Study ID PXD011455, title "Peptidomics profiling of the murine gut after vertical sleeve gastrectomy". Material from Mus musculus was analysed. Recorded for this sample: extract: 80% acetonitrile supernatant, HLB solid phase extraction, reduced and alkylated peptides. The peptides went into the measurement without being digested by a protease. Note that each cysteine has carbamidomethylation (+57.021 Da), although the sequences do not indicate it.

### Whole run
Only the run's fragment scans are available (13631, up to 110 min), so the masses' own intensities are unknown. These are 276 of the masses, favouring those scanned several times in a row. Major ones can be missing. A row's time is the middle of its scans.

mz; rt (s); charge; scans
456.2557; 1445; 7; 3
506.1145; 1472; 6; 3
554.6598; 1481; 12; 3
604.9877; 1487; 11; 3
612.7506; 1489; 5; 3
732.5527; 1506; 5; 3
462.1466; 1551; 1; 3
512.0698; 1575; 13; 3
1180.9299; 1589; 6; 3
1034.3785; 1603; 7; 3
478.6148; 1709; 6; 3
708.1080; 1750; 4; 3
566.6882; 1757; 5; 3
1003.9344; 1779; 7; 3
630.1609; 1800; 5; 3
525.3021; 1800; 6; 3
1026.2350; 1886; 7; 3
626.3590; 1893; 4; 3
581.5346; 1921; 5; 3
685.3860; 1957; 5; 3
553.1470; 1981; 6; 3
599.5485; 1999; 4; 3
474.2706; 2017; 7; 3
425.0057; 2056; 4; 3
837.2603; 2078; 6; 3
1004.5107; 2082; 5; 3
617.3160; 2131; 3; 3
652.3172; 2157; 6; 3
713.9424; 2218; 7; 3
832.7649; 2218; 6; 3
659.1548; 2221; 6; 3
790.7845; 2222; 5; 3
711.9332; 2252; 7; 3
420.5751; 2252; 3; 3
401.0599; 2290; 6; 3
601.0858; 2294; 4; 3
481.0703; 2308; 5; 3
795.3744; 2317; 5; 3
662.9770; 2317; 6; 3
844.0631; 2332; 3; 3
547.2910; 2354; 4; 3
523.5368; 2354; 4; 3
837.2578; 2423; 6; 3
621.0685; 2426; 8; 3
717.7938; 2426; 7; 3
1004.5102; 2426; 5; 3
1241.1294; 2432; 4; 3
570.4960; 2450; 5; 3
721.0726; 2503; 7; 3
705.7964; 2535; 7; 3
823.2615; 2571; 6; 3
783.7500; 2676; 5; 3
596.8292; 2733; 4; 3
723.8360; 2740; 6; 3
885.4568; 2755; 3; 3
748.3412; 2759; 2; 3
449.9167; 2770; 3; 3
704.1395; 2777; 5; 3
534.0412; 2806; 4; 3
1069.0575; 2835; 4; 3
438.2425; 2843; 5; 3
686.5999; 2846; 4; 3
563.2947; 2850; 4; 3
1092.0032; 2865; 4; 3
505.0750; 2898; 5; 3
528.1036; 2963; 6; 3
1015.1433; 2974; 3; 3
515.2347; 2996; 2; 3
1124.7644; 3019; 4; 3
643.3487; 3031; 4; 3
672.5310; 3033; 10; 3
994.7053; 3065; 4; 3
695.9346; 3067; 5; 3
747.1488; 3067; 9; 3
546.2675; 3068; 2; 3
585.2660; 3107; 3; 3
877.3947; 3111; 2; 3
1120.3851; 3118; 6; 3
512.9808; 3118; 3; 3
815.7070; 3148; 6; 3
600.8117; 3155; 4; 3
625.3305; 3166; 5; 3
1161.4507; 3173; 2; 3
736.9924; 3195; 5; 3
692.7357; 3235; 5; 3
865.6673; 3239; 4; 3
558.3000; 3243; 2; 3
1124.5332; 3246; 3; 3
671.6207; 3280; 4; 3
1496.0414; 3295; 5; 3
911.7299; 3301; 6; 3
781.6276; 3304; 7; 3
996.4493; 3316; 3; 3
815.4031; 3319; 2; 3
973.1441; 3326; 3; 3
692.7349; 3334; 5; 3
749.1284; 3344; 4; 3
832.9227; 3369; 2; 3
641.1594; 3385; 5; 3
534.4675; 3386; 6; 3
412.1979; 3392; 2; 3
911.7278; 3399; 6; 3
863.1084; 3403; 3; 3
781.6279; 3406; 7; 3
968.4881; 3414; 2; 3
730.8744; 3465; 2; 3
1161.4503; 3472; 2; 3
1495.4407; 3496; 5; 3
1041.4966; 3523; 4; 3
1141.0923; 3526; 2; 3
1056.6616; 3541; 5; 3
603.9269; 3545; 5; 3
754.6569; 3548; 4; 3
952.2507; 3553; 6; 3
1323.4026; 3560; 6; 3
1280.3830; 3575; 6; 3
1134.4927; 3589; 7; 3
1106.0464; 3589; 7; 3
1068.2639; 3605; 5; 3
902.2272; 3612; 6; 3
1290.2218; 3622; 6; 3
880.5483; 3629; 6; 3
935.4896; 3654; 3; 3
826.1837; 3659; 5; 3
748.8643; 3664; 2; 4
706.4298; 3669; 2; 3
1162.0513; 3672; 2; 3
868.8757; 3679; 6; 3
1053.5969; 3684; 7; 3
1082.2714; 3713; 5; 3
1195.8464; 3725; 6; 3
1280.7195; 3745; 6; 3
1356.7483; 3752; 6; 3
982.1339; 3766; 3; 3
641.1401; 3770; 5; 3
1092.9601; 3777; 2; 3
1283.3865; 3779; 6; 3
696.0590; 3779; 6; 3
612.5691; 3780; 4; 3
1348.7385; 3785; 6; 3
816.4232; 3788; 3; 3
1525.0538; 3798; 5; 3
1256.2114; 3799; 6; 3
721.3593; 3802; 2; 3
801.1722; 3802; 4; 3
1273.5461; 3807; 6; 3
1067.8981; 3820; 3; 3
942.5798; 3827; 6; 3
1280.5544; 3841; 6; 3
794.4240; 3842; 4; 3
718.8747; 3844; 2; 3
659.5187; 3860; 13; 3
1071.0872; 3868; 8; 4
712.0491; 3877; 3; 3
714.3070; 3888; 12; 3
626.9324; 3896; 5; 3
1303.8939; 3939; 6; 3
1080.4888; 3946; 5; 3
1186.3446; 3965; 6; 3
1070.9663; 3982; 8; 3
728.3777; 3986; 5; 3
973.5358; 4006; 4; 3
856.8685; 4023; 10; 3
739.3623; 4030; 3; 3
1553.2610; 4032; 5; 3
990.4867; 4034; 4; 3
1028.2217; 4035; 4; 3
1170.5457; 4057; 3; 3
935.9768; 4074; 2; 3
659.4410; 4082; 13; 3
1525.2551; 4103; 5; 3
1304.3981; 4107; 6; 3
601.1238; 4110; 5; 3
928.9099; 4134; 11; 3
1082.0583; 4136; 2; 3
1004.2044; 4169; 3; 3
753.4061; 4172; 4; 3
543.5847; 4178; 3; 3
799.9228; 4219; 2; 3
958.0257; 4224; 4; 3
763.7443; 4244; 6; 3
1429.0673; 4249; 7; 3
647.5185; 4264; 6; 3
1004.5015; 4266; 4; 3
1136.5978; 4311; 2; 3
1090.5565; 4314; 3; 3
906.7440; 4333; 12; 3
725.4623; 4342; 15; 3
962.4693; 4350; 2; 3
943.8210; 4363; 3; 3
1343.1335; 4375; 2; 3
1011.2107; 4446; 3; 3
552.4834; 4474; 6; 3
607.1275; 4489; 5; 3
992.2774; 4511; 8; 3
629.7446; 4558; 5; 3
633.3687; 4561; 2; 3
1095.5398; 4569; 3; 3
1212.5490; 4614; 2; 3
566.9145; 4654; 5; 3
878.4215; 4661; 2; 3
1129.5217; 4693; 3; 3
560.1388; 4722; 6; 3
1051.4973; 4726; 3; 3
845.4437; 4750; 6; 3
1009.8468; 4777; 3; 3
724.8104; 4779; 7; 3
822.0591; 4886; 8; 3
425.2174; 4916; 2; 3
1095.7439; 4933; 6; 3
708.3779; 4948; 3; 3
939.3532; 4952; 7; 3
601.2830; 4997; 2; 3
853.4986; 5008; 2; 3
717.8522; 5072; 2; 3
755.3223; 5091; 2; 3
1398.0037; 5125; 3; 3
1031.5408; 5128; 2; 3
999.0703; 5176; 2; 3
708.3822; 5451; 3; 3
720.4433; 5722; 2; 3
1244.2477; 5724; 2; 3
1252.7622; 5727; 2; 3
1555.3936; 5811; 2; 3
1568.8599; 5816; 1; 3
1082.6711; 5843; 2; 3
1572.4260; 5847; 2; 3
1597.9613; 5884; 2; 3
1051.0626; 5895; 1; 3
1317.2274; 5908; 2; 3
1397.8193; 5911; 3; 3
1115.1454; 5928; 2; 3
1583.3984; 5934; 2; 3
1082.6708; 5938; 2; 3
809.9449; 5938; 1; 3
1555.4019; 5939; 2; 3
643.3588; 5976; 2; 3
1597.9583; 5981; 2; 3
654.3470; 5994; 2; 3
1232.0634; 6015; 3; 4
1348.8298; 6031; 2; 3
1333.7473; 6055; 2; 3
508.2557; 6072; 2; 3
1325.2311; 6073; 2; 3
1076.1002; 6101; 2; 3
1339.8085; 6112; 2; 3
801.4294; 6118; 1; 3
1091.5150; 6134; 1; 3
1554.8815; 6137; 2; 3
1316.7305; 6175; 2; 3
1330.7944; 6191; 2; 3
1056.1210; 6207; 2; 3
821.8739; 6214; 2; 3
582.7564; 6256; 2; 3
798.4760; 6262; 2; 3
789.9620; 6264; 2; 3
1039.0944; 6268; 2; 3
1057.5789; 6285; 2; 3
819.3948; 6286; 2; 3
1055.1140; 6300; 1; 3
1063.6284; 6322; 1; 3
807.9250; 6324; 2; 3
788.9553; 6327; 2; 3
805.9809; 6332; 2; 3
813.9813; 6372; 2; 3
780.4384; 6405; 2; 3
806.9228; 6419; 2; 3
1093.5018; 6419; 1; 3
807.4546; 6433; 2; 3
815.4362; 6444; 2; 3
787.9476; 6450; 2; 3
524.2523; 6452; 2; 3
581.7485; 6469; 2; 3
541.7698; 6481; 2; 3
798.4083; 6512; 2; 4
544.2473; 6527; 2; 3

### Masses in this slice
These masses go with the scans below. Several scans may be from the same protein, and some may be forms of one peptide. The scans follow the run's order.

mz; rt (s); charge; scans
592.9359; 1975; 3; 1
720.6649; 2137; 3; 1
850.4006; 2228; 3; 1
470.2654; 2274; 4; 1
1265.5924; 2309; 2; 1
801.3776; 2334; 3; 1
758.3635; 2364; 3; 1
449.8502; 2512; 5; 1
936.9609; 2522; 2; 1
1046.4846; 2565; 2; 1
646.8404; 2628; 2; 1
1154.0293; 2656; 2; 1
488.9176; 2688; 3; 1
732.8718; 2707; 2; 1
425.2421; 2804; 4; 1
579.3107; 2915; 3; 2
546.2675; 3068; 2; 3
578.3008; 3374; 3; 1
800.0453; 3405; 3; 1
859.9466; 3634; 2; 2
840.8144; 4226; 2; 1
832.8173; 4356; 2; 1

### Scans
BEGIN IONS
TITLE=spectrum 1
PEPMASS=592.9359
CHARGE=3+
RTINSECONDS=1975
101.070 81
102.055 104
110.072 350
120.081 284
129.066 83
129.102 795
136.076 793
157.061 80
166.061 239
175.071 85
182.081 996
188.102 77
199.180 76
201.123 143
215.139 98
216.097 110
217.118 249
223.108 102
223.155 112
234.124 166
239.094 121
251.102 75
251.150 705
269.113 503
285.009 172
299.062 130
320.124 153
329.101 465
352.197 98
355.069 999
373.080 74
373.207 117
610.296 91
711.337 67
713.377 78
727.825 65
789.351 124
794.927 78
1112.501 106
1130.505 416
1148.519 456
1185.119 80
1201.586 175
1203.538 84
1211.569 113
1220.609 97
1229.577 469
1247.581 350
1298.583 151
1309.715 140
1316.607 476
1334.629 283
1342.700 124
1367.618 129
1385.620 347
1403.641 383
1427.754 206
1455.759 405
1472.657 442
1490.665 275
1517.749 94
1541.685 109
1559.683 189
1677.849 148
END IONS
What it could be:
  IHTNWTGHGGSVSSSSY	near certain, 99%
From: 6-phosphogluconate dehydrogenase, decarboxylating (Pgd, Q9DCD0)
Labelled peaks: 182.08 = y1, 136.08 = imm. Y, 251.15 = b2, 269.11 = y2, 1316.61 = b13-H2O, 1229.58 = b12-H2O, 1148.52 = b11, 1130.51 = b11-H2O, 1403.64 = b14-H2O, 110.07 = imm. H, 1247.58 = b12, 1334.63 = b13, 1490.67 = b15-H2O, 789.35 = b16-H2O²⁺, 223.16 = a2, 216.10 = TN internal, 352.20 = b3, 175.07 = SS internal, 157.06 = SS-H2O internal, 188.10 = TN-CO internal, 251.10 = y2-H2O, 711.34 = b14²⁺

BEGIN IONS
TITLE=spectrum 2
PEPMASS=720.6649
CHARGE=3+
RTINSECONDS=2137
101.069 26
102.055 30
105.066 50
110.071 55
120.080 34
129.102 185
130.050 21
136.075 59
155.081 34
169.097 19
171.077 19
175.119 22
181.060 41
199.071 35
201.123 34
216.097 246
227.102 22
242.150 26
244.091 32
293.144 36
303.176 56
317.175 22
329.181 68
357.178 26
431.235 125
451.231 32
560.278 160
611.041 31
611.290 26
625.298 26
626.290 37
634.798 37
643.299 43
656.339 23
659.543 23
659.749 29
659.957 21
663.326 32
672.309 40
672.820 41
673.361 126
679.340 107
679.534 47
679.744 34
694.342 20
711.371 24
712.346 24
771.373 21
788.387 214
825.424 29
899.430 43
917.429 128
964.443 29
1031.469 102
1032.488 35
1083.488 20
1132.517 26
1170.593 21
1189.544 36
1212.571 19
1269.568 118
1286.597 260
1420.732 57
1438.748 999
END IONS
What it could be:
  SQLQDASSGPGTNEDLEQRQ	near certain, 99%
From: Gastrin (Gast, P48757)
Labelled peaks: 1286.60 = y11, 216.10 = b2, 788.39 = y6, 560.28 = y4, 917.43 = y7, 673.36 = y5, 431.24 = y3, 1269.57 = y11-NH3, 1031.47 = y8, 329.18 = b3, 303.18 = y2, 643.30 = b6, 672.31 = y12²⁺, 634.80 = y11-H2O²⁺, 1189.54 = y10, 199.07 = b2-NH3, 155.08 = GP internal, 244.09 = QD internal, 102.06 = imm. E, 242.15 = QL internal, 101.07 = imm. Q, 357.18 = LQD internal, 625.30 = b6-H2O, 1132.52 = y9, 656.34 = y5-NH3, 130.05 = y1-NH3

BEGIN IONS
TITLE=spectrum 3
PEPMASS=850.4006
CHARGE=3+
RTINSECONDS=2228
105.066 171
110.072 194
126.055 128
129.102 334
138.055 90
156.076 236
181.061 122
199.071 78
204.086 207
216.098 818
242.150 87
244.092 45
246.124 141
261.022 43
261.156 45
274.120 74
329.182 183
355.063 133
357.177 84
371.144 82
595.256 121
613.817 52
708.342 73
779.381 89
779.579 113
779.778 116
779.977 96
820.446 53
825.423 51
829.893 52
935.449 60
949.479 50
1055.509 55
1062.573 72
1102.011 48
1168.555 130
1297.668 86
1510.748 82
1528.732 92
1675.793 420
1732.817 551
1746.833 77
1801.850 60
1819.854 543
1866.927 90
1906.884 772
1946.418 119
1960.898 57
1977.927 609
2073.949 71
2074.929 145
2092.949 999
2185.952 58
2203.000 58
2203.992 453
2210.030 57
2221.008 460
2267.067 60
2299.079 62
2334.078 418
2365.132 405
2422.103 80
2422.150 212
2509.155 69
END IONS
Relative to scan 2, the neutral mass is about 389.21 Da heavier. The peaks in common include that scan's b2 and b3. Shifted by that mass: that scan's y3 to 820.45 (y6 here), y4 to 949.48 (y7 here), y5 to 1062.57 (y8 here), y11 to 1675.79 (y14 here).
What it could be:
  SQLQDASSGPGTNEDLEQRQFNK	near certain, 99%
From: Gastrin (Gast, P48757)
Labelled peaks: 2092.95 = y19, 216.10 = b2, 1906.88 = y17, 1977.93 = y18, 1732.82 = y15, 1819.85 = y16, 2221.01 = y20, 2203.99 = y20-NH3, 1675.79 = y14, 2334.08 = y21, 129.10 = y1-H2O, 329.18 = b3, 2074.93 = y19-H2O, 242.15 = QL internal, 357.18 = LQD internal, 199.07 = b2-NH3, 1062.57 = y8, 1801.85 = y16-H2O, 2203.00 = y20-H2O, 1960.90 = y18-NH3, 820.45 = y6, 829.89 = y14-NH3²⁺, 949.48 = y7, 1102.01 = y20-H2O²⁺, 244.09 = QD internal, 261.16 = y2

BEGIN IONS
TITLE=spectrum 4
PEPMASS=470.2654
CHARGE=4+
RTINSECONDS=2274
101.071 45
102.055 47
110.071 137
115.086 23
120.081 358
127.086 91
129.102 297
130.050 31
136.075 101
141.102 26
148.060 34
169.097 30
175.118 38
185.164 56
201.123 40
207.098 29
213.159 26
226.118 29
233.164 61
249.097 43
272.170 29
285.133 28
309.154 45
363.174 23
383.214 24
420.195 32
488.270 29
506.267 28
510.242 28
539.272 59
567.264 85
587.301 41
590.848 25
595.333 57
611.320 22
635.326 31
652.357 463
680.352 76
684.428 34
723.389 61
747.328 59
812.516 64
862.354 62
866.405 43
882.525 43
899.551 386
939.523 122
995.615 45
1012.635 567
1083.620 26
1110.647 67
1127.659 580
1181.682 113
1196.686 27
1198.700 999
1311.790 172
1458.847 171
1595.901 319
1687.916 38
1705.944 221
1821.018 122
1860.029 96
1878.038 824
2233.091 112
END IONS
What it could be:
  GPQHFIADLSKKQRPR	near certain, 99%
From: Gastrin (Gast, P48757)
Labelled peaks: 1198.70 = y10, 1878.04 = p, 1127.66 = y9, 1012.64 = y8, 652.36 = a6, 899.55 = y7, 120.08 = imm. F, 1595.90 = y13, 1705.94 = y14-H2O, 1311.79 = y11, 1458.85 = y12, 110.07 = imm. H, 939.52 = p²⁺, 1821.02 = y15, 1181.68 = y10-NH3, 127.09 = a2, 567.26 = b5, 680.35 = b6, 1110.65 = y9-NH3, 812.52 = y6, 539.27 = a5, 101.07 = imm. Q, 995.62 = y8-NH3, 882.53 = y7-NH3, 866.41 = b8, 201.12 = LS internal, 175.12 = y1, 684.43 = y5, 420.20 = b4, 272.17 = y2, 226.12 = PQ internal, 510.24 = PQHF internal, 285.13 = HF internal, 590.85 = y10-H2O²⁺, 363.17 = PQH internal

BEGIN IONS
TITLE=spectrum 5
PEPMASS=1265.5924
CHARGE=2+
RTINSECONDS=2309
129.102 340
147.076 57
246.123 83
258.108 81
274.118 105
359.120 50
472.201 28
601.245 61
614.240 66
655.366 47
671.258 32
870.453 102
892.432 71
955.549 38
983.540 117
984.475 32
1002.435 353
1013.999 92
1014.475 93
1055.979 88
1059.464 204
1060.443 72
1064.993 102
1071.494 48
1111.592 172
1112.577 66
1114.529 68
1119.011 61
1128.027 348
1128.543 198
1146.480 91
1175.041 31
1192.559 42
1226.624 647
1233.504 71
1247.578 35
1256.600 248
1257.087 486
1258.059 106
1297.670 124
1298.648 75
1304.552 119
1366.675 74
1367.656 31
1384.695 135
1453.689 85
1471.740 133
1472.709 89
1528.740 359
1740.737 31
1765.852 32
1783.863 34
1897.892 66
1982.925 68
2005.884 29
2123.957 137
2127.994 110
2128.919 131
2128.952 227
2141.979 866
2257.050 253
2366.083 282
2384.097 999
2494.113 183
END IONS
What it could be:
  SWKPRSQLQDASSGPGTNEDLEQ	near certain, 99%
From: Gastrin (Gast, P48757)
Labelled peaks: 2384.10 = b22, 2141.98 = b20, 1226.62 = b10, 1257.09 = p-NH3²⁺, 1528.74 = b14, 1002.44 = y9, 1128.03 = b21²⁺, 2366.08 = b22-H2O, 2257.05 = y21, 1256.60 = p-H2O²⁺, 2128.95 = y20, 1059.46 = y10, 1111.59 = b9, 2123.96 = b20-H2O, 1384.70 = b12, 1471.74 = b13, 1297.67 = b11, 1304.55 = y13, 983.54 = b8, 274.12 = b2, 870.45 = b7, 1064.99 = y20²⁺, 1014.00 = b19²⁺, 1146.48 = y11, 1055.98 = y20-H2O²⁺, 246.12 = a2, 258.11 = y2-H2O, 1366.68 = b12-H2O, 1233.50 = y12, 892.43 = b17²⁺, 1897.89 = b18, 614.24 = PGTNED internal, 1119.01 = b21-H2O²⁺, 147.08 = y1, 359.12 = NED internal, 1071.49 = b20²⁺, 655.37 = b5, 1192.56 = b22²⁺, 955.55 = a8, 1783.86 = b17, 1765.85 = b17-H2O, 1367.66 = b12-NH3, 472.20 = NEDL internal

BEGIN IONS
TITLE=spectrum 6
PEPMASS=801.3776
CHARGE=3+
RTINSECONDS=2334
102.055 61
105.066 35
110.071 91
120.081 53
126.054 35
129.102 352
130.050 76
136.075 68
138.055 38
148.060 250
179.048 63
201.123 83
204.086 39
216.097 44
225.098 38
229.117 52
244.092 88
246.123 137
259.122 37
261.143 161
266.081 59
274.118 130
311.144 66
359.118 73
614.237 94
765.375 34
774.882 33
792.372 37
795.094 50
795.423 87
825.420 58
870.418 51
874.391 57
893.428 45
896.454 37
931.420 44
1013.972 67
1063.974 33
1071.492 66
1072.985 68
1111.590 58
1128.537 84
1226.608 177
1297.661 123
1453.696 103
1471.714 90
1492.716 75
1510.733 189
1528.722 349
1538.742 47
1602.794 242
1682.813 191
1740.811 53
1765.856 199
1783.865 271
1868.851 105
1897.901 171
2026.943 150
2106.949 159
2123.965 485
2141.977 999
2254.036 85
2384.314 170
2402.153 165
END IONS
Compared with scan 5, this peptide measures about 128.06 Da lighter. Shared peaks include that scan's b10, b11, b13, b14, b17, b18, b20 and b20²⁺. Moved by the same mass: scan 5's y9 to 874.39 (y8 here).
What it could be:
  SWKPRSQLQDASSGPGTNEDLE	near certain, 99%
From: Gastrin (Gast, P48757)
Labelled peaks: 2141.98 = b20, 2123.97 = b20-H2O, 1528.72 = b14, 1783.87 = b17, 148.06 = y1, 1765.86 = b17-H2O, 1682.81 = b16, 1510.73 = b14-H2O, 1226.61 = b10, 1897.90 = b18, 261.14 = y2, 2026.94 = b19, 246.12 = a2, 274.12 = b2, 1297.66 = b11, 1453.70 = b13-H2O, 614.24 = PGTNED internal, 1471.71 = b13, 244.09 = QD internal, 201.12 = DL-CO internal, 130.05 = y1-H2O, 359.12 = NED internal, 1013.97 = b19²⁺, 1071.49 = b20²⁺, 102.06 = imm. E, 1111.59 = b9, 874.39 = y8, 229.12 = DL internal, 216.10 = SQ internal

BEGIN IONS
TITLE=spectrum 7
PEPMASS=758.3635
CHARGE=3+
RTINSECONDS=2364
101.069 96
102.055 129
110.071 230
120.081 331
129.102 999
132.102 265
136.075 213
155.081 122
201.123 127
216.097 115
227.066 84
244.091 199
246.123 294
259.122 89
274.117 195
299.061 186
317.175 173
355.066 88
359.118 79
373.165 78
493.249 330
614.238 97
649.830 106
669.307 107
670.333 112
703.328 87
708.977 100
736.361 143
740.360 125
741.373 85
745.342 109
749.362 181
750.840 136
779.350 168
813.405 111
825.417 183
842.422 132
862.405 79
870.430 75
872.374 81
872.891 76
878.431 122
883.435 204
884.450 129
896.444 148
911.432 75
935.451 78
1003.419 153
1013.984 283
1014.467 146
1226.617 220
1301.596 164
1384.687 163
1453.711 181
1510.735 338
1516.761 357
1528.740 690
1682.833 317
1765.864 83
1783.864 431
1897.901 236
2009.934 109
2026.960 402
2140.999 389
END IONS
Against scan 6, the neutral mass is about 129.04 Da lighter. Recurring here: scan 6's b2, b10, b14, b16, b17, b18, b19 and b19²⁺. Moved by the same mass: scan 6's y2 to 132.10 (y1 here), y8 to 745.34 (y7 here).
What it could be:
  SWKPRSQLQDASSGPGTNEDL	near certain, 99%
From: Gastrin (Gast, P48757)
Labelled peaks: 1528.74 = b14, 1783.86 = b17, 2026.96 = b19, 1510.74 = b14-H2O, 1682.83 = b16, 246.12 = a2, 1013.98 = b19²⁺, 132.10 = y1, 1897.90 = b18, 1226.62 = b10, 883.44 = b17-H2O²⁺, 244.09 = QD internal, 274.12 = b2, 1453.71 = b13-H2O, 1384.69 = b12, 736.36 = b13²⁺, 102.06 = imm. E, 155.08 = GP internal, 216.10 = SQ internal, 813.41 = b15²⁺, 2009.93 = b19-NH3, 745.34 = y7, 614.24 = PGTNED internal, 101.07 = imm. Q, 1765.86 = b17-H2O, 872.37 = y9-NH3, 359.12 = NED internal

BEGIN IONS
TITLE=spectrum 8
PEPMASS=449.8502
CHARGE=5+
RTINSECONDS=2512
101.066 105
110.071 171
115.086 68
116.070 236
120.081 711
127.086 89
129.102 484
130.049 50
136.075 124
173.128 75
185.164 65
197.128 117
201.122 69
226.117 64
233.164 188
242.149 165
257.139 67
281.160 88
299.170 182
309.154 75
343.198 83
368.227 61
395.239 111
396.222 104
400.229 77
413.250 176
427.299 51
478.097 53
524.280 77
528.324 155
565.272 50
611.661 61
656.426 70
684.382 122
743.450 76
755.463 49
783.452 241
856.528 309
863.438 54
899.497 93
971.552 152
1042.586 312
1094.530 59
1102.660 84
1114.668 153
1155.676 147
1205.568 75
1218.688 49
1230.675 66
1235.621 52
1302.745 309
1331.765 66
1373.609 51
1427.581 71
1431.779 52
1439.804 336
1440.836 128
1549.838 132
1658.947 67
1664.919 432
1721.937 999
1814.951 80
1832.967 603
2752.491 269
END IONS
What it could be:
  QLGPQGPQHFIADLSKKQRP	near certain, 99%
From: Gastrin (Gast, P48757)
Labelled peaks: 1721.94 = y15, 120.08 = imm. F, 1832.97 = y16-NH3, 1664.92 = y14, 1439.80 = y12, 1042.59 = y9, 856.53 = y7, 1302.75 = y11, 116.07 = y1, 299.17 = b3, 110.07 = imm. H, 242.15 = b2, 528.32 = y4, 971.55 = y8, 1155.68 = y10, 1549.84 = y13-H2O, 396.22 = b4, 281.16 = b3-H2O, 400.23 = y3, 524.28 = b5, 743.45 = y6, 173.13 = LS-CO internal, 201.12 = LS internal, 226.12 = PQ internal, 368.23 = a4

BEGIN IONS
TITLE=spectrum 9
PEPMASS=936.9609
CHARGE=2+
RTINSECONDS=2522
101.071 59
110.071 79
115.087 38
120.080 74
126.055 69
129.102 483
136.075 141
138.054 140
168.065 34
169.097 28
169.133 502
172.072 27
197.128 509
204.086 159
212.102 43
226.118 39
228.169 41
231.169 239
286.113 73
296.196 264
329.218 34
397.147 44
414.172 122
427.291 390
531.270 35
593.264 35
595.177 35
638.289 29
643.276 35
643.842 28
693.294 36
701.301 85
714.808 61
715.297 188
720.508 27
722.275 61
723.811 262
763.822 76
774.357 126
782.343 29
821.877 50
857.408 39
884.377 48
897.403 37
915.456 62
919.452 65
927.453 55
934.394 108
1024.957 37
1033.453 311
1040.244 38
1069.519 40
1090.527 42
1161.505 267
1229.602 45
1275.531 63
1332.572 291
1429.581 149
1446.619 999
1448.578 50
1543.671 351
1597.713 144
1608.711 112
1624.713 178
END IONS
What it could be:
  KVTSDNECVQNGNPVVL	near certain, 99%
From: Breast carcinoma-amplified sequence 1 homolog (Bcas1, Q80YN3)
Labelled peaks: 1446.62 = b13, 197.13 = PV internal, 169.13 = PV-CO internal, 427.29 = y4, 1543.67 = b14, 1033.45 = b9, 1332.57 = b12, 1161.51 = b10, 296.20 = PVV internal, 723.81 = b13²⁺, 231.17 = y2, 715.30 = b13-NH3²⁺, 1624.71 = b15-H2O, 1429.58 = b13-NH3, 774.36 = b7, 414.17 = QNGN internal, 934.39 = b8, 763.82 = b14-NH3²⁺, 286.11 = NGN internal, 1275.53 = b11, 714.81 = b13-H2O²⁺, 101.07 = imm. Q, 821.88 = b15²⁺, 212.10 = NP internal, 228.17 = b2, 531.27 = b5, 329.22 = b3, 638.29 = b11²⁺, 172.07 = NG internal

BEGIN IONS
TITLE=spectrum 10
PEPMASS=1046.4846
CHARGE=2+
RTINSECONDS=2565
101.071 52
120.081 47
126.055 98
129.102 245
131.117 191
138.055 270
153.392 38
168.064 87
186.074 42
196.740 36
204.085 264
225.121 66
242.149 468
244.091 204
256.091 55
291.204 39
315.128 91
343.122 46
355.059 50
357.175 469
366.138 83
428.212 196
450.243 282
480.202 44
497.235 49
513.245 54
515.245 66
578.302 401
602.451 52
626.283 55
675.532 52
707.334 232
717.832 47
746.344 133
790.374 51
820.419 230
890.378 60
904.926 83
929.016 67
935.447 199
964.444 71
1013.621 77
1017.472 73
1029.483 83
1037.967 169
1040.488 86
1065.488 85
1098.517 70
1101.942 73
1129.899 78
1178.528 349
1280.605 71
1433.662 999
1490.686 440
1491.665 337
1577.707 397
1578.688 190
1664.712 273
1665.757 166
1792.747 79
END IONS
What it could be:
  LQDASSGPGTNEDLEQRQF	near certain, 99%
From: Gastrin (Gast, P48757)
Labelled peaks: 1433.66 = y12, 357.18 = b3, 242.15 = b2, 1490.69 = y13, 578.30 = y4, 1577.71 = y14, 1178.53 = y9, 450.24 = y3, 1664.71 = y15, 707.33 = y5, 820.42 = y6, 244.09 = QD internal, 935.45 = y7, 428.21 = b4, 1037.97 = p-NH3²⁺, 315.13 = QDA internal, 225.12 = b2-NH3, 515.25 = b5, 101.07 = imm. Q, 497.24 = b5-H2O, 120.08 = imm. F

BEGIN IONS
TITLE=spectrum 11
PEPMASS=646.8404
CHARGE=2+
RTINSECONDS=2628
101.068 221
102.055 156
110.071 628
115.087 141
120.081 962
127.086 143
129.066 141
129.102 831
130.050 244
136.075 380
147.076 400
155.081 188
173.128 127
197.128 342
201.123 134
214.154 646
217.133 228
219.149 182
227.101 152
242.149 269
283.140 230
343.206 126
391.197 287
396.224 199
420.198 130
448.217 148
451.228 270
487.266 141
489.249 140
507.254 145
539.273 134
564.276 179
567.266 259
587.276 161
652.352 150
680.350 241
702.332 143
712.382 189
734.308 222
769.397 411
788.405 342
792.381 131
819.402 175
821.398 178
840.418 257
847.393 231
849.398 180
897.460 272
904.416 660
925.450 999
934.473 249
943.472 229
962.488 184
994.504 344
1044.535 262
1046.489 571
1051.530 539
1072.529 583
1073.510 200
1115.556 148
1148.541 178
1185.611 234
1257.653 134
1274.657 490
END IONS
Relative to scan 8, this peptide measures about 952.55 Da lighter. Shared peaks include scan 8's b2 and b4. Shifted by that mass: scan 8's y12 to 487.27 (y4 here), y14 to 712.38 (y6 here), y15 to 769.40 (y7 here).
What it could be:
  QLGPQGPQHFIA	near certain, 99%
From: Gastrin (Gast, P48757)
Labelled peaks: 120.08 = imm. F, 214.15 = a2, 110.07 = imm. H, 1072.53 = b10-H2O, 1051.53 = y10, 769.40 = y7, 994.50 = y9, 788.41 = b8-H2O, 897.46 = y8, 242.15 = b2, 1185.61 = b11-H2O, 283.14 = GPQ internal, 943.47 = b9, 1073.51 = b10-NH3, 396.22 = b4, 712.38 = y6, 155.08 = GP internal, 564.28 = b6-NH3, 507.25 = b5-NH3, 127.09 = GP-CO internal, 487.27 = y4, 489.25 = y9-NH3²⁺, 420.20 = GPQH internal

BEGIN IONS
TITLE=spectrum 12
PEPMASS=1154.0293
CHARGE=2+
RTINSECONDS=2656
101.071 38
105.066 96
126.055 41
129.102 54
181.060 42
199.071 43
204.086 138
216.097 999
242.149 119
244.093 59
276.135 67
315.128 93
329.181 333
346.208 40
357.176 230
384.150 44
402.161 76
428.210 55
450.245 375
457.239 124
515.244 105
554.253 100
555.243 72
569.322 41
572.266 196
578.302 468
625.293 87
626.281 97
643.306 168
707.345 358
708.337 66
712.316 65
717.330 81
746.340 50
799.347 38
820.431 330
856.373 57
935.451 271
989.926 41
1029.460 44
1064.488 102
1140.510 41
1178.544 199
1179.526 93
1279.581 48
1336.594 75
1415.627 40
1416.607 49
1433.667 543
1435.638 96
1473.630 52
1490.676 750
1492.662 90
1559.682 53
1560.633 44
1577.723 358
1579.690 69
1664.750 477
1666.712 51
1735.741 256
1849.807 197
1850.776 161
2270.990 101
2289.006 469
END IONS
Against scan 2, the neutral mass is about 147.07 Da heavier. The peaks in common include that scan's b2, b3 and b6. Moved by the same mass: that scan's y2 to 450.25 (y3 here), y3 to 578.30 (y4 here), y4 to 707.35 (y5 here), y5 to 820.43 (y6 here), y6 to 935.45 (y7 here).
What it could be:
  SQLQDASSGPGTNEDLEQRQF	near certain, 99%
From: Gastrin (Gast, P48757)
Labelled peaks: 216.10 = b2, 1490.68 = y13, 1433.67 = y12, 1664.75 = y15, 578.30 = y4, 450.25 = y3, 1577.72 = y14, 707.35 = y5, 329.18 = b3, 820.43 = y6, 935.45 = y7, 357.18 = LQD internal, 1178.54 = y9, 572.27 = b5, 643.31 = b6, 457.24 = b4, 242.15 = QL internal, 1064.49 = y8, 554.25 = b5-H2O, 626.28 = b6-NH3, 315.13 = QDA internal, 625.29 = b6-H2O, 717.33 = y12²⁺, 402.16 = QDAS internal, 1336.59 = y11, 555.24 = b5-NH3, 276.14 = y2-H2O, 708.34 = y12-H2O²⁺, 712.32 = b7-H2O, 244.09 = QD internal, 856.37 = b9-H2O, 428.21 = LQDA internal, 1559.68 = y14-H2O, 1279.58 = y10, 199.07 = b2-NH3, 989.93 = y18²⁺, 1415.63 = y12-H2O, 101.07 = imm. Q, 799.35 = b8-H2O

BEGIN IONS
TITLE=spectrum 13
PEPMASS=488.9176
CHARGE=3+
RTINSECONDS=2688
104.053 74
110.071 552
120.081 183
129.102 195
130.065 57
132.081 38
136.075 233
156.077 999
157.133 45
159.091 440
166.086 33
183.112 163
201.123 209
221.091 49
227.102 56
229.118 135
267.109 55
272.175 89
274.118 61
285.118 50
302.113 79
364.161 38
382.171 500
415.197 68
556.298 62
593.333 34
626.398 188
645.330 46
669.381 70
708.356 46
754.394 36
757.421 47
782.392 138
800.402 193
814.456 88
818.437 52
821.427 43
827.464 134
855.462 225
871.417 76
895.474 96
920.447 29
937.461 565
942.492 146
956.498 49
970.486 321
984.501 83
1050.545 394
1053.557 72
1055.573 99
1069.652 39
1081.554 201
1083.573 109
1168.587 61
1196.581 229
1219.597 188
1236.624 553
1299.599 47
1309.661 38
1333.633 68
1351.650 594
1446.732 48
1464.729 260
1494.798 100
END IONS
What it could be:
  LDWIHRYVPEH	near certain, 99%
From: Tryptase beta-2 (Tpsb2, P21845)
Labelled peaks: 156.08 = y1, 1351.65 = y10, 937.46 = y7, 1236.62 = y9, 110.07 = imm. H, 382.17 = y3, 159.09 = imm. W, 1050.55 = y8, 1464.73 = p, 136.08 = imm. Y, 201.12 = a2, 800.40 = y6, 1219.60 = y9-NH3, 782.39 = y6-H2O, 229.12 = b2, 1083.57 = b8, 1055.57 = a8, 984.50 = b7, 302.11 = DW internal, 415.20 = b3, 1333.63 = y10-H2O, 556.30 = HRYV internal, 274.12 = DW-CO internal, 227.10 = PE internal, 267.11 = y2-H2O, 285.12 = y2, 364.16 = y3-H2O, 1309.66 = b10

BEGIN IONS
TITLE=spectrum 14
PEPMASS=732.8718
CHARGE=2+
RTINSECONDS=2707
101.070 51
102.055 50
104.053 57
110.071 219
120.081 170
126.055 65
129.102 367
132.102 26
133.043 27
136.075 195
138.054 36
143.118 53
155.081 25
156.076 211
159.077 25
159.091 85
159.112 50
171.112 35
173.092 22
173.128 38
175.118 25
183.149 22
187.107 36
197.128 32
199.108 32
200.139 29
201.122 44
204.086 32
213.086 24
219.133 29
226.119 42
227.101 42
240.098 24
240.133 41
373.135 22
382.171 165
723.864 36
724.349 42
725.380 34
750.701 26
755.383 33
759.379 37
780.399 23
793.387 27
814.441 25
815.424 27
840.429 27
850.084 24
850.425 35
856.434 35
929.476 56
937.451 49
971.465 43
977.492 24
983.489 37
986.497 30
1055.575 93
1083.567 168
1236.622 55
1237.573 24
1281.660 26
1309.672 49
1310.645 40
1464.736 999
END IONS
The same neutral mass as scan 13, in a different charge state and at about the same time. The peaks in common include that scan's b8, b10, y1, y3, y7 and y9.
What it could be:
  LDWIHRYVPEH	very likely, 85%
From: Tryptase beta-2 (Tpsb2, P21845)
Labelled peaks: 1464.74 = p, 110.07 = imm. H, 156.08 = y1, 136.08 = imm. Y, 1083.57 = b8, 382.17 = y3, 1055.58 = a8, 159.09 = imm. W, 1236.62 = y9, 102.06 = imm. E, 1309.67 = b10, 937.45 = y7, 201.12 = a2, 724.35 = p-NH3²⁺, 723.86 = p-H2O²⁺, 1281.66 = a10

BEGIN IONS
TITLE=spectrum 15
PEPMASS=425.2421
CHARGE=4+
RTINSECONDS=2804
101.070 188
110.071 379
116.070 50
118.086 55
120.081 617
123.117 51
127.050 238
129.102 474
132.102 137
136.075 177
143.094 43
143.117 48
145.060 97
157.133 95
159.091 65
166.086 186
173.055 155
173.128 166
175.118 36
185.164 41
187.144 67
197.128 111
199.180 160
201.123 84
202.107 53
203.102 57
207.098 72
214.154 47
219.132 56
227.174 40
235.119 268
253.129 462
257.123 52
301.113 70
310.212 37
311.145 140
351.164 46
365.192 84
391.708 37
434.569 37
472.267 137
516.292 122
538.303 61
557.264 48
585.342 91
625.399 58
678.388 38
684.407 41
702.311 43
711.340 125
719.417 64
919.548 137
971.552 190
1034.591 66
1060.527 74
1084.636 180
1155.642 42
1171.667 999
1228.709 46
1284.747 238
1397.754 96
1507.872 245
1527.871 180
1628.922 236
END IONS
What it could be:
  GDQLLSLNRIVVHPH	near certain, 99%
From: Tryptase beta-2 (Tpsb2, P21845)
Labelled peaks: 1171.67 = y10, 253.13 = y2, 110.07 = imm. H, 235.12 = y2-H2O, 1507.87 = y13-H2O, 1284.75 = y11, 971.55 = y8, 101.07 = imm. Q, 1084.64 = y9, 173.06 = b2, 145.06 = a2, 301.11 = b3

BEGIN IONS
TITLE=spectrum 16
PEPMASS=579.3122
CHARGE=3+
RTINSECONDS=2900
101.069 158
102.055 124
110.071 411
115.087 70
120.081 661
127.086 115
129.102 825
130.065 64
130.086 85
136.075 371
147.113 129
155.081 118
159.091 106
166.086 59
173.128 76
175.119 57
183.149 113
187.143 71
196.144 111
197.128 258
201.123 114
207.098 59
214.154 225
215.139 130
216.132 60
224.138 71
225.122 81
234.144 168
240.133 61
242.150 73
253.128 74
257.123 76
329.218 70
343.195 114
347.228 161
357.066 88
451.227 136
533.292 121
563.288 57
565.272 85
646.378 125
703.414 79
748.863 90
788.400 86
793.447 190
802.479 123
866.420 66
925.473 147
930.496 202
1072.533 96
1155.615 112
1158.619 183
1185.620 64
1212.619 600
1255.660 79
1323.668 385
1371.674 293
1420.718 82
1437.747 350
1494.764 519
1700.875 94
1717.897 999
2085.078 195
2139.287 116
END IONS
Compared with scan 11, this peptide measures about 443.25 Da heavier. Shared peaks include that scan's b2. Shifted by that mass: that scan's y4 to 930.50 (y8 here), y6 to 1155.62 (y10 here), y9 to 1437.75 (y13 here), y10 to 1494.76 (y14 here).
What it could be:
  QLGPQGPQHFIADLSK	very likely, 90%
From: Gastrin (Gast, P48757)
Labelled peaks: 129.10 = y1-H2O, 120.08 = imm. F, 1494.76 = y14, 110.07 = imm. H, 1323.67 = y12-NH3, 1437.75 = y13, 1371.67 = b13-H2O, 214.15 = a2, 930.50 = y8, 793.45 = y7, 234.14 = y2, 347.23 = y3, 101.07 = a1, 147.11 = y1, 646.38 = y6, 533.29 = y5, 155.08 = GP internal, 127.09 = GP-CO internal, 201.12 = LS internal, 1155.62 = y10, 1072.53 = b10-H2O, 788.40 = b8-H2O, 130.09 = y1-NH3, 1420.72 = y13-NH3, 225.12 = b2-NH3, 173.13 = LS-CO internal, 242.15 = b2, 224.14 = b2-H2O, 329.22 = y3-H2O, 1185.62 = b11-H2O, 216.13 = y2-H2O, 563.29 = b6-H2O

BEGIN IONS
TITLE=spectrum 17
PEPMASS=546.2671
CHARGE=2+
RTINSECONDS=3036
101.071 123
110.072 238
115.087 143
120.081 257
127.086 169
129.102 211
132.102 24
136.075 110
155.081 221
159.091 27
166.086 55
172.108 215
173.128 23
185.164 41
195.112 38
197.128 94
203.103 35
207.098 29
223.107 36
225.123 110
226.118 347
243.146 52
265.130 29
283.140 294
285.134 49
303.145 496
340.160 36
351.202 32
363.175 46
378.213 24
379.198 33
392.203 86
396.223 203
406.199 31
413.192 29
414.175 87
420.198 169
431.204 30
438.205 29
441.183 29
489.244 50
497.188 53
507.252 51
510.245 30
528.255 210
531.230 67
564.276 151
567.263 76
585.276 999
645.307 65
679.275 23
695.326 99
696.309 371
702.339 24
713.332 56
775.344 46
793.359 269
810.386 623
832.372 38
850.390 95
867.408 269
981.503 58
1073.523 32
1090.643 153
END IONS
What it could be:
  [Gln->pyro-Glu]-QLGPQGPQHF	near certain, 99%
From: Gastrin (Gast, P48757)
Labelled peaks: 585.28 = y5, 810.39 = y7, 303.15 = y2, 696.31 = y6-NH3, 226.12 = PQ internal, 283.14 = GPQ internal, 793.36 = y7-NH3, 867.41 = y8, 120.08 = imm. F, 110.07 = imm. H, 155.08 = GP internal, 528.26 = y4, 396.22 = LGPQ internal, 420.20 = GPQH internal, 127.09 = GP-CO internal, 564.28 = b6, 101.07 = imm. Q, 225.12 = b2, 850.39 = y8-NH3, 197.13 = a2, 414.18 = y3-NH3, 645.31 = PQGPQH internal, 713.33 = y6, 166.09 = y1, 507.25 = b5, 489.24 = b5-H2O, 285.13 = y2-H2O, 363.18 = PQH internal, 340.16 = GPQG internal, 379.20 = b4, 351.20 = a4, 510.25 = y4-H2O, 431.20 = y3, 413.19 = y3-H2O

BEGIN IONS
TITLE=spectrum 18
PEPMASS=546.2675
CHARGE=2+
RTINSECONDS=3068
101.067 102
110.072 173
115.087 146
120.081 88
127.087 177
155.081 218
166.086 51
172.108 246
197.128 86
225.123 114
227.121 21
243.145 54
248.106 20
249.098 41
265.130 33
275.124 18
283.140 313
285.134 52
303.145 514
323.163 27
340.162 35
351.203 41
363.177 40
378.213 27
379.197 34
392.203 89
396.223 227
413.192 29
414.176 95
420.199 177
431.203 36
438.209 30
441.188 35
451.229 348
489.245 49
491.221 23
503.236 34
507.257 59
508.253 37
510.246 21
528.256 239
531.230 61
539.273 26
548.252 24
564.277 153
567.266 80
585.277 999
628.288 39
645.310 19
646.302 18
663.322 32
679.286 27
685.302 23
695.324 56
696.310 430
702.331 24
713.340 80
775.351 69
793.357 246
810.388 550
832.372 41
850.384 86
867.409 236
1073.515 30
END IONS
Same precursor as scan 17. The peaks in common include that scan's y1, y2, y3, y4, y5, y6, y7 and y8.
What it could be:
  [Gln->pyro-Glu]-QLGPQGPQHF	near certain, 99%
From: Gastrin (Gast, P48757)
Labelled peaks: 585.28 = y5, 810.39 = y7, 303.15 = y2, 696.31 = y6-NH3, 283.14 = GPQ internal, 793.36 = y7-NH3, 528.26 = y4, 867.41 = y8, 396.22 = LGPQ internal, 155.08 = GP internal, 420.20 = GPQH internal, 127.09 = GP-CO internal, 110.07 = imm. H, 564.28 = b6, 225.12 = b2, 414.18 = y3-NH3, 120.08 = imm. F, 850.38 = y8-NH3, 197.13 = a2, 713.34 = y6, 507.26 = b5, 285.13 = y2-H2O, 166.09 = y1, 489.25 = b5-H2O, 351.20 = a4, 363.18 = PQH internal, 508.25 = PQGPQ internal, 431.20 = y3, 340.16 = GPQG internal, 379.20 = b4, 413.19 = y3-H2O, 510.25 = y4-H2O, 645.31 = PQGPQH internal

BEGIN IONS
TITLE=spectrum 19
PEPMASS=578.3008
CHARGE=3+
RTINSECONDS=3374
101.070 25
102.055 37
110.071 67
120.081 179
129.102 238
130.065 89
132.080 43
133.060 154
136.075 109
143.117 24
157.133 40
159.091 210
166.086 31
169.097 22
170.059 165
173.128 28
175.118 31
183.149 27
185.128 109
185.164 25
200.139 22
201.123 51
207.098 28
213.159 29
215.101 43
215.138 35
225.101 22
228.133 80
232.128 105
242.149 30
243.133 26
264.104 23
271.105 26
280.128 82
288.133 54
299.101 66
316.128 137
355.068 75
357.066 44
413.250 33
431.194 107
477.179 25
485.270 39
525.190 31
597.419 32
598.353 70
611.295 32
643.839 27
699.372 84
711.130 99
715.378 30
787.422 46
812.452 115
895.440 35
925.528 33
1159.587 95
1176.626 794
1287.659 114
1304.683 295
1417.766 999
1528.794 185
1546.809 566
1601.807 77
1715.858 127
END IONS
What it could be:
  WEIQPATFRCVLGR	very likely, 90%
From: Asporin (Aspn, Q99MQ4)
Labelled peaks: 1417.77 = y12, 1176.63 = y10, 1546.81 = y13, 1304.68 = y11, 159.09 = imm. W, 1528.79 = y13-H2O, 120.08 = imm. F, 316.13 = b2, 1287.66 = y11-NH3, 288.13 = a2, 102.06 = imm. E, 215.14 = EI-CO internal, 175.12 = y1, 242.15 = IQ internal, 213.16 = VL internal, 643.84 = y11-H2O²⁺, 243.13 = EI internal, 101.07 = imm. Q, 185.16 = VL-CO internal, 169.10 = PA internal

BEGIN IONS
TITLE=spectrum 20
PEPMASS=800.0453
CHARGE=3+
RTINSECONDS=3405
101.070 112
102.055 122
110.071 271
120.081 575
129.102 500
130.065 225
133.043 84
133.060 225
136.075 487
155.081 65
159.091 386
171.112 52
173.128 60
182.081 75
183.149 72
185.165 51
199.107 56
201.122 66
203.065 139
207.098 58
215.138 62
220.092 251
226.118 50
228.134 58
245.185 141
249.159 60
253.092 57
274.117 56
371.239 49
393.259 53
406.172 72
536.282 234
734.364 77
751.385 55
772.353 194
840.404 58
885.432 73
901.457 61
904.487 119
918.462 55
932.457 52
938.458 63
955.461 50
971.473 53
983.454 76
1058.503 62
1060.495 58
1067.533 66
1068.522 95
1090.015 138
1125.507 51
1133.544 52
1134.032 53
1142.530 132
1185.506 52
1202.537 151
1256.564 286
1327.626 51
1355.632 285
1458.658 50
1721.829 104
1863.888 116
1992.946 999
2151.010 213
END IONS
What it could be:
  IGLHDPTLGYEPNRGGWEWSN	very likely, 90%
From: Regenerating islet-derived protein 3-gamma (Reg3g, O09049)
Labelled peaks: 1992.95 = b18, 136.08 = imm. Y, 159.09 = imm. W, 110.07 = imm. H, 220.09 = y2, 536.28 = b5, 133.06 = y1, 1202.54 = y10, 203.07 = y2-NH3, 1090.02 = b19²⁺, 102.06 = imm. E, 904.49 = b9, 1863.89 = b17, 406.17 = y3, 1067.53 = b10, 215.14 = TL internal, 253.09 = HD internal, 274.12 = WS internal, 199.11 = PT internal, 171.11 = b2, 1185.51 = y10-NH3, 1133.54 = b20²⁺, 932.46 = b17²⁺

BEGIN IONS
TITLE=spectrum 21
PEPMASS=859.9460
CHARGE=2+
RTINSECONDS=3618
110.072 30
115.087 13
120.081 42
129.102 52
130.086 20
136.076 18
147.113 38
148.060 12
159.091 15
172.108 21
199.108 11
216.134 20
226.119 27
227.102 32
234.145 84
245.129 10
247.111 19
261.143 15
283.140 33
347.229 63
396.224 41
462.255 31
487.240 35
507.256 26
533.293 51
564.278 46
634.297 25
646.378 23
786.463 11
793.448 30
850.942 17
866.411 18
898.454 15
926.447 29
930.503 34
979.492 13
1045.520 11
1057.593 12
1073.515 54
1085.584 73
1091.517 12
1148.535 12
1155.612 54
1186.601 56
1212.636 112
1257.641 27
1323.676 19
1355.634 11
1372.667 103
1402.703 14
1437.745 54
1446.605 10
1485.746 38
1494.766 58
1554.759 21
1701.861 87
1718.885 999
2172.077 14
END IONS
Compared with scan 16, this peptide measures about 17.04 Da lighter. Recurring here: scan 16's y3, y5, y6, y7, y8, y10, y13 and y14.
What it could be:
  [Gln->pyro-Glu]-QLGPQGPQHFIADLSK	near certain, 99%
From: Gastrin (Gast, P48757)
Labelled peaks: 1718.89 = p, 1212.64 = y11, 1372.67 = b13, 234.15 = y2, 347.23 = y3, 1494.77 = y14, 1186.60 = b11, 1073.52 = b10, 1437.75 = y13, 1155.61 = y10, 129.10 = y1-H2O, 533.29 = y5, 564.28 = b6, 120.08 = imm. F, 396.22 = LGPQ internal, 147.11 = y1, 1485.75 = b14, 930.50 = y8, 283.14 = GPQ internal, 462.26 = y4, 110.07 = imm. H, 793.45 = y7, 926.45 = b9, 226.12 = PQ internal, 1257.64 = b12, 507.26 = b5, 646.38 = y6, 1554.76 = b15-H2O, 216.13 = y2-H2O, 130.09 = y1-NH3, 1323.68 = y12-NH3, 850.94 = p-H2O²⁺, 898.45 = a9, 1355.63 = b13-NH3, 1045.52 = a10

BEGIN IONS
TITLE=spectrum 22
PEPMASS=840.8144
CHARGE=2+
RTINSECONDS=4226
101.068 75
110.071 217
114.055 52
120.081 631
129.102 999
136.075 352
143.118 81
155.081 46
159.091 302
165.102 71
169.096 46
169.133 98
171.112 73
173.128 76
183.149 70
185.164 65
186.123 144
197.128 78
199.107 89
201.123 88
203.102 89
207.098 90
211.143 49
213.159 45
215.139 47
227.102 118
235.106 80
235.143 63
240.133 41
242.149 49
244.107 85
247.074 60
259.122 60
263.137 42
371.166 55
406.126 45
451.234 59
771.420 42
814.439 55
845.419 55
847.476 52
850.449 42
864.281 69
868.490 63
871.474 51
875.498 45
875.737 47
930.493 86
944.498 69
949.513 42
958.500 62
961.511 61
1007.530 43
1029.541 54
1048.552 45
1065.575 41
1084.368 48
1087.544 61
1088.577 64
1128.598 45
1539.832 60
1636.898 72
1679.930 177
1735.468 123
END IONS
What it could be:
  M[Oxidation]EEEEEAYGWMDF-[Amidated]	very likely, 90%
From: Gastrin (Gast, P48757)
Labelled peaks: 120.08 = imm. F, 136.08 = imm. Y, 159.09 = imm. W, 165.10 = y1, 864.28 = b7, 1084.37 = b9, 406.13 = b3

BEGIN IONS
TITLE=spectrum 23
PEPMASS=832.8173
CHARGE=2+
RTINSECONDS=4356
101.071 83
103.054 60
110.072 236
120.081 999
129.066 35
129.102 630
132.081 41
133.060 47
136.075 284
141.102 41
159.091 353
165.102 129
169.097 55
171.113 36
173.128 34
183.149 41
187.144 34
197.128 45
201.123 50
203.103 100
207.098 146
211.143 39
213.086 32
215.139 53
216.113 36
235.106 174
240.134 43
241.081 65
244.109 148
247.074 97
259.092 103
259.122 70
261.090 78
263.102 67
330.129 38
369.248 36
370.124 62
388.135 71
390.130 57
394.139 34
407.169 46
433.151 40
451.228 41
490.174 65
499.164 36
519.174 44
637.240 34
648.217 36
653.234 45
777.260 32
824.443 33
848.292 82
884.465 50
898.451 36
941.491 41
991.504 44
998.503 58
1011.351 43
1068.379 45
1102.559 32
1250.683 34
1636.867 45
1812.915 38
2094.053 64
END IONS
Relative to scan 22, the neutral mass is about 15.99 Da lighter. The peaks in common include that scan's y1. Shifted by that mass: scan 22's b3 to 390.13, b7 to 848.29, b9 to 1068.38.
What it could be:
  MEEEEEAYGWMDF-[Amidated]	near certain, 99%
From: Gastrin (Gast, P48757)
Labelled peaks: 120.08 = imm. F, 159.09 = imm. W, 136.08 = imm. Y, 165.10 = y1, 848.29 = b7, 261.09 = b2, 388.14 = EEE internal, 490.17 = GWMD internal, 370.12 = EEE-H2O internal, 390.13 = b3, 407.17 = YGW internal, 1068.38 = b9, 519.17 = b4, 1011.35 = b8, 433.15 = WMD internal, 330.13 = EEA internal, 648.22 = b5, 777.26 = b6

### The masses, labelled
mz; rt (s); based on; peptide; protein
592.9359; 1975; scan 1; IHTNWTGHGGSVSSSSY; Pgd
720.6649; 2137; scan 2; SQLQDASSGPGTNEDLEQRQ; Gast
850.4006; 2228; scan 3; SQLQDASSGPGTNEDLEQRQFNK; Gast
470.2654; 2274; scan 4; GPQHFIADLSKKQRPR; Gast
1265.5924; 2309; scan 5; SWKPRSQLQDASSGPGTNEDLEQ; Gast
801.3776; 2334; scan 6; SWKPRSQLQDASSGPGTNEDLE; Gast
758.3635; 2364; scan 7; SWKPRSQLQDASSGPGTNEDL; Gast
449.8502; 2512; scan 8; QLGPQGPQHFIADLSKKQRP; Gast
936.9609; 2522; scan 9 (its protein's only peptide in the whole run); KVTSDNECVQNGNPVVL; Bcas1 (rests on one peptide)
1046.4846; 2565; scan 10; LQDASSGPGTNEDLEQRQF; Gast
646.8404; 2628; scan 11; QLGPQGPQHFIA; Gast
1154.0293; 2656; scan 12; SQLQDASSGPGTNEDLEQRQF; Gast
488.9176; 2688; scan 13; LDWIHRYVPEH; Tpsb2
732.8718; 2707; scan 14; LDWIHRYVPEH; Tpsb2
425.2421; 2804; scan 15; GDQLLSLNRIVVHPH; Tpsb2
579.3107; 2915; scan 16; QLGPQGPQHFIADLSK; Gast
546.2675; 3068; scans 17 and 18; [Gln->pyro-Glu]-QLGPQGPQHF; Gast
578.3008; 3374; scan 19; WEIQPATFRCVLGR; Aspn
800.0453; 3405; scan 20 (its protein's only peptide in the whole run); IGLHDPTLGYEPNRGGWEWSN; Reg3g (rests on one peptide)
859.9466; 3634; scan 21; [Gln->pyro-Glu]-QLGPQGPQHFIADLSK; Gast
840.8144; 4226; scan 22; M[Oxidation]EEEEEAYGWMDF-[Amidated]; Gast
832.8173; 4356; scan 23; MEEEEEAYGWMDF-[Amidated]; Gast

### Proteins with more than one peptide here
- Scans 2, 3, 4, 5, 6, 7, 8, 10, 11, 12, 16, 17, 18, 21, 22 and 23: 13 peptides of Gastrin (Gast, P48757). These scans cover residues 22-49 and 59-92 of its 101 residues.
- Scans 13, 14 and 15: 2 peptides of Tryptase beta-2 (Tpsb2, P21845). These scans cover residues 99-113 and 265-275 of its 276 residues.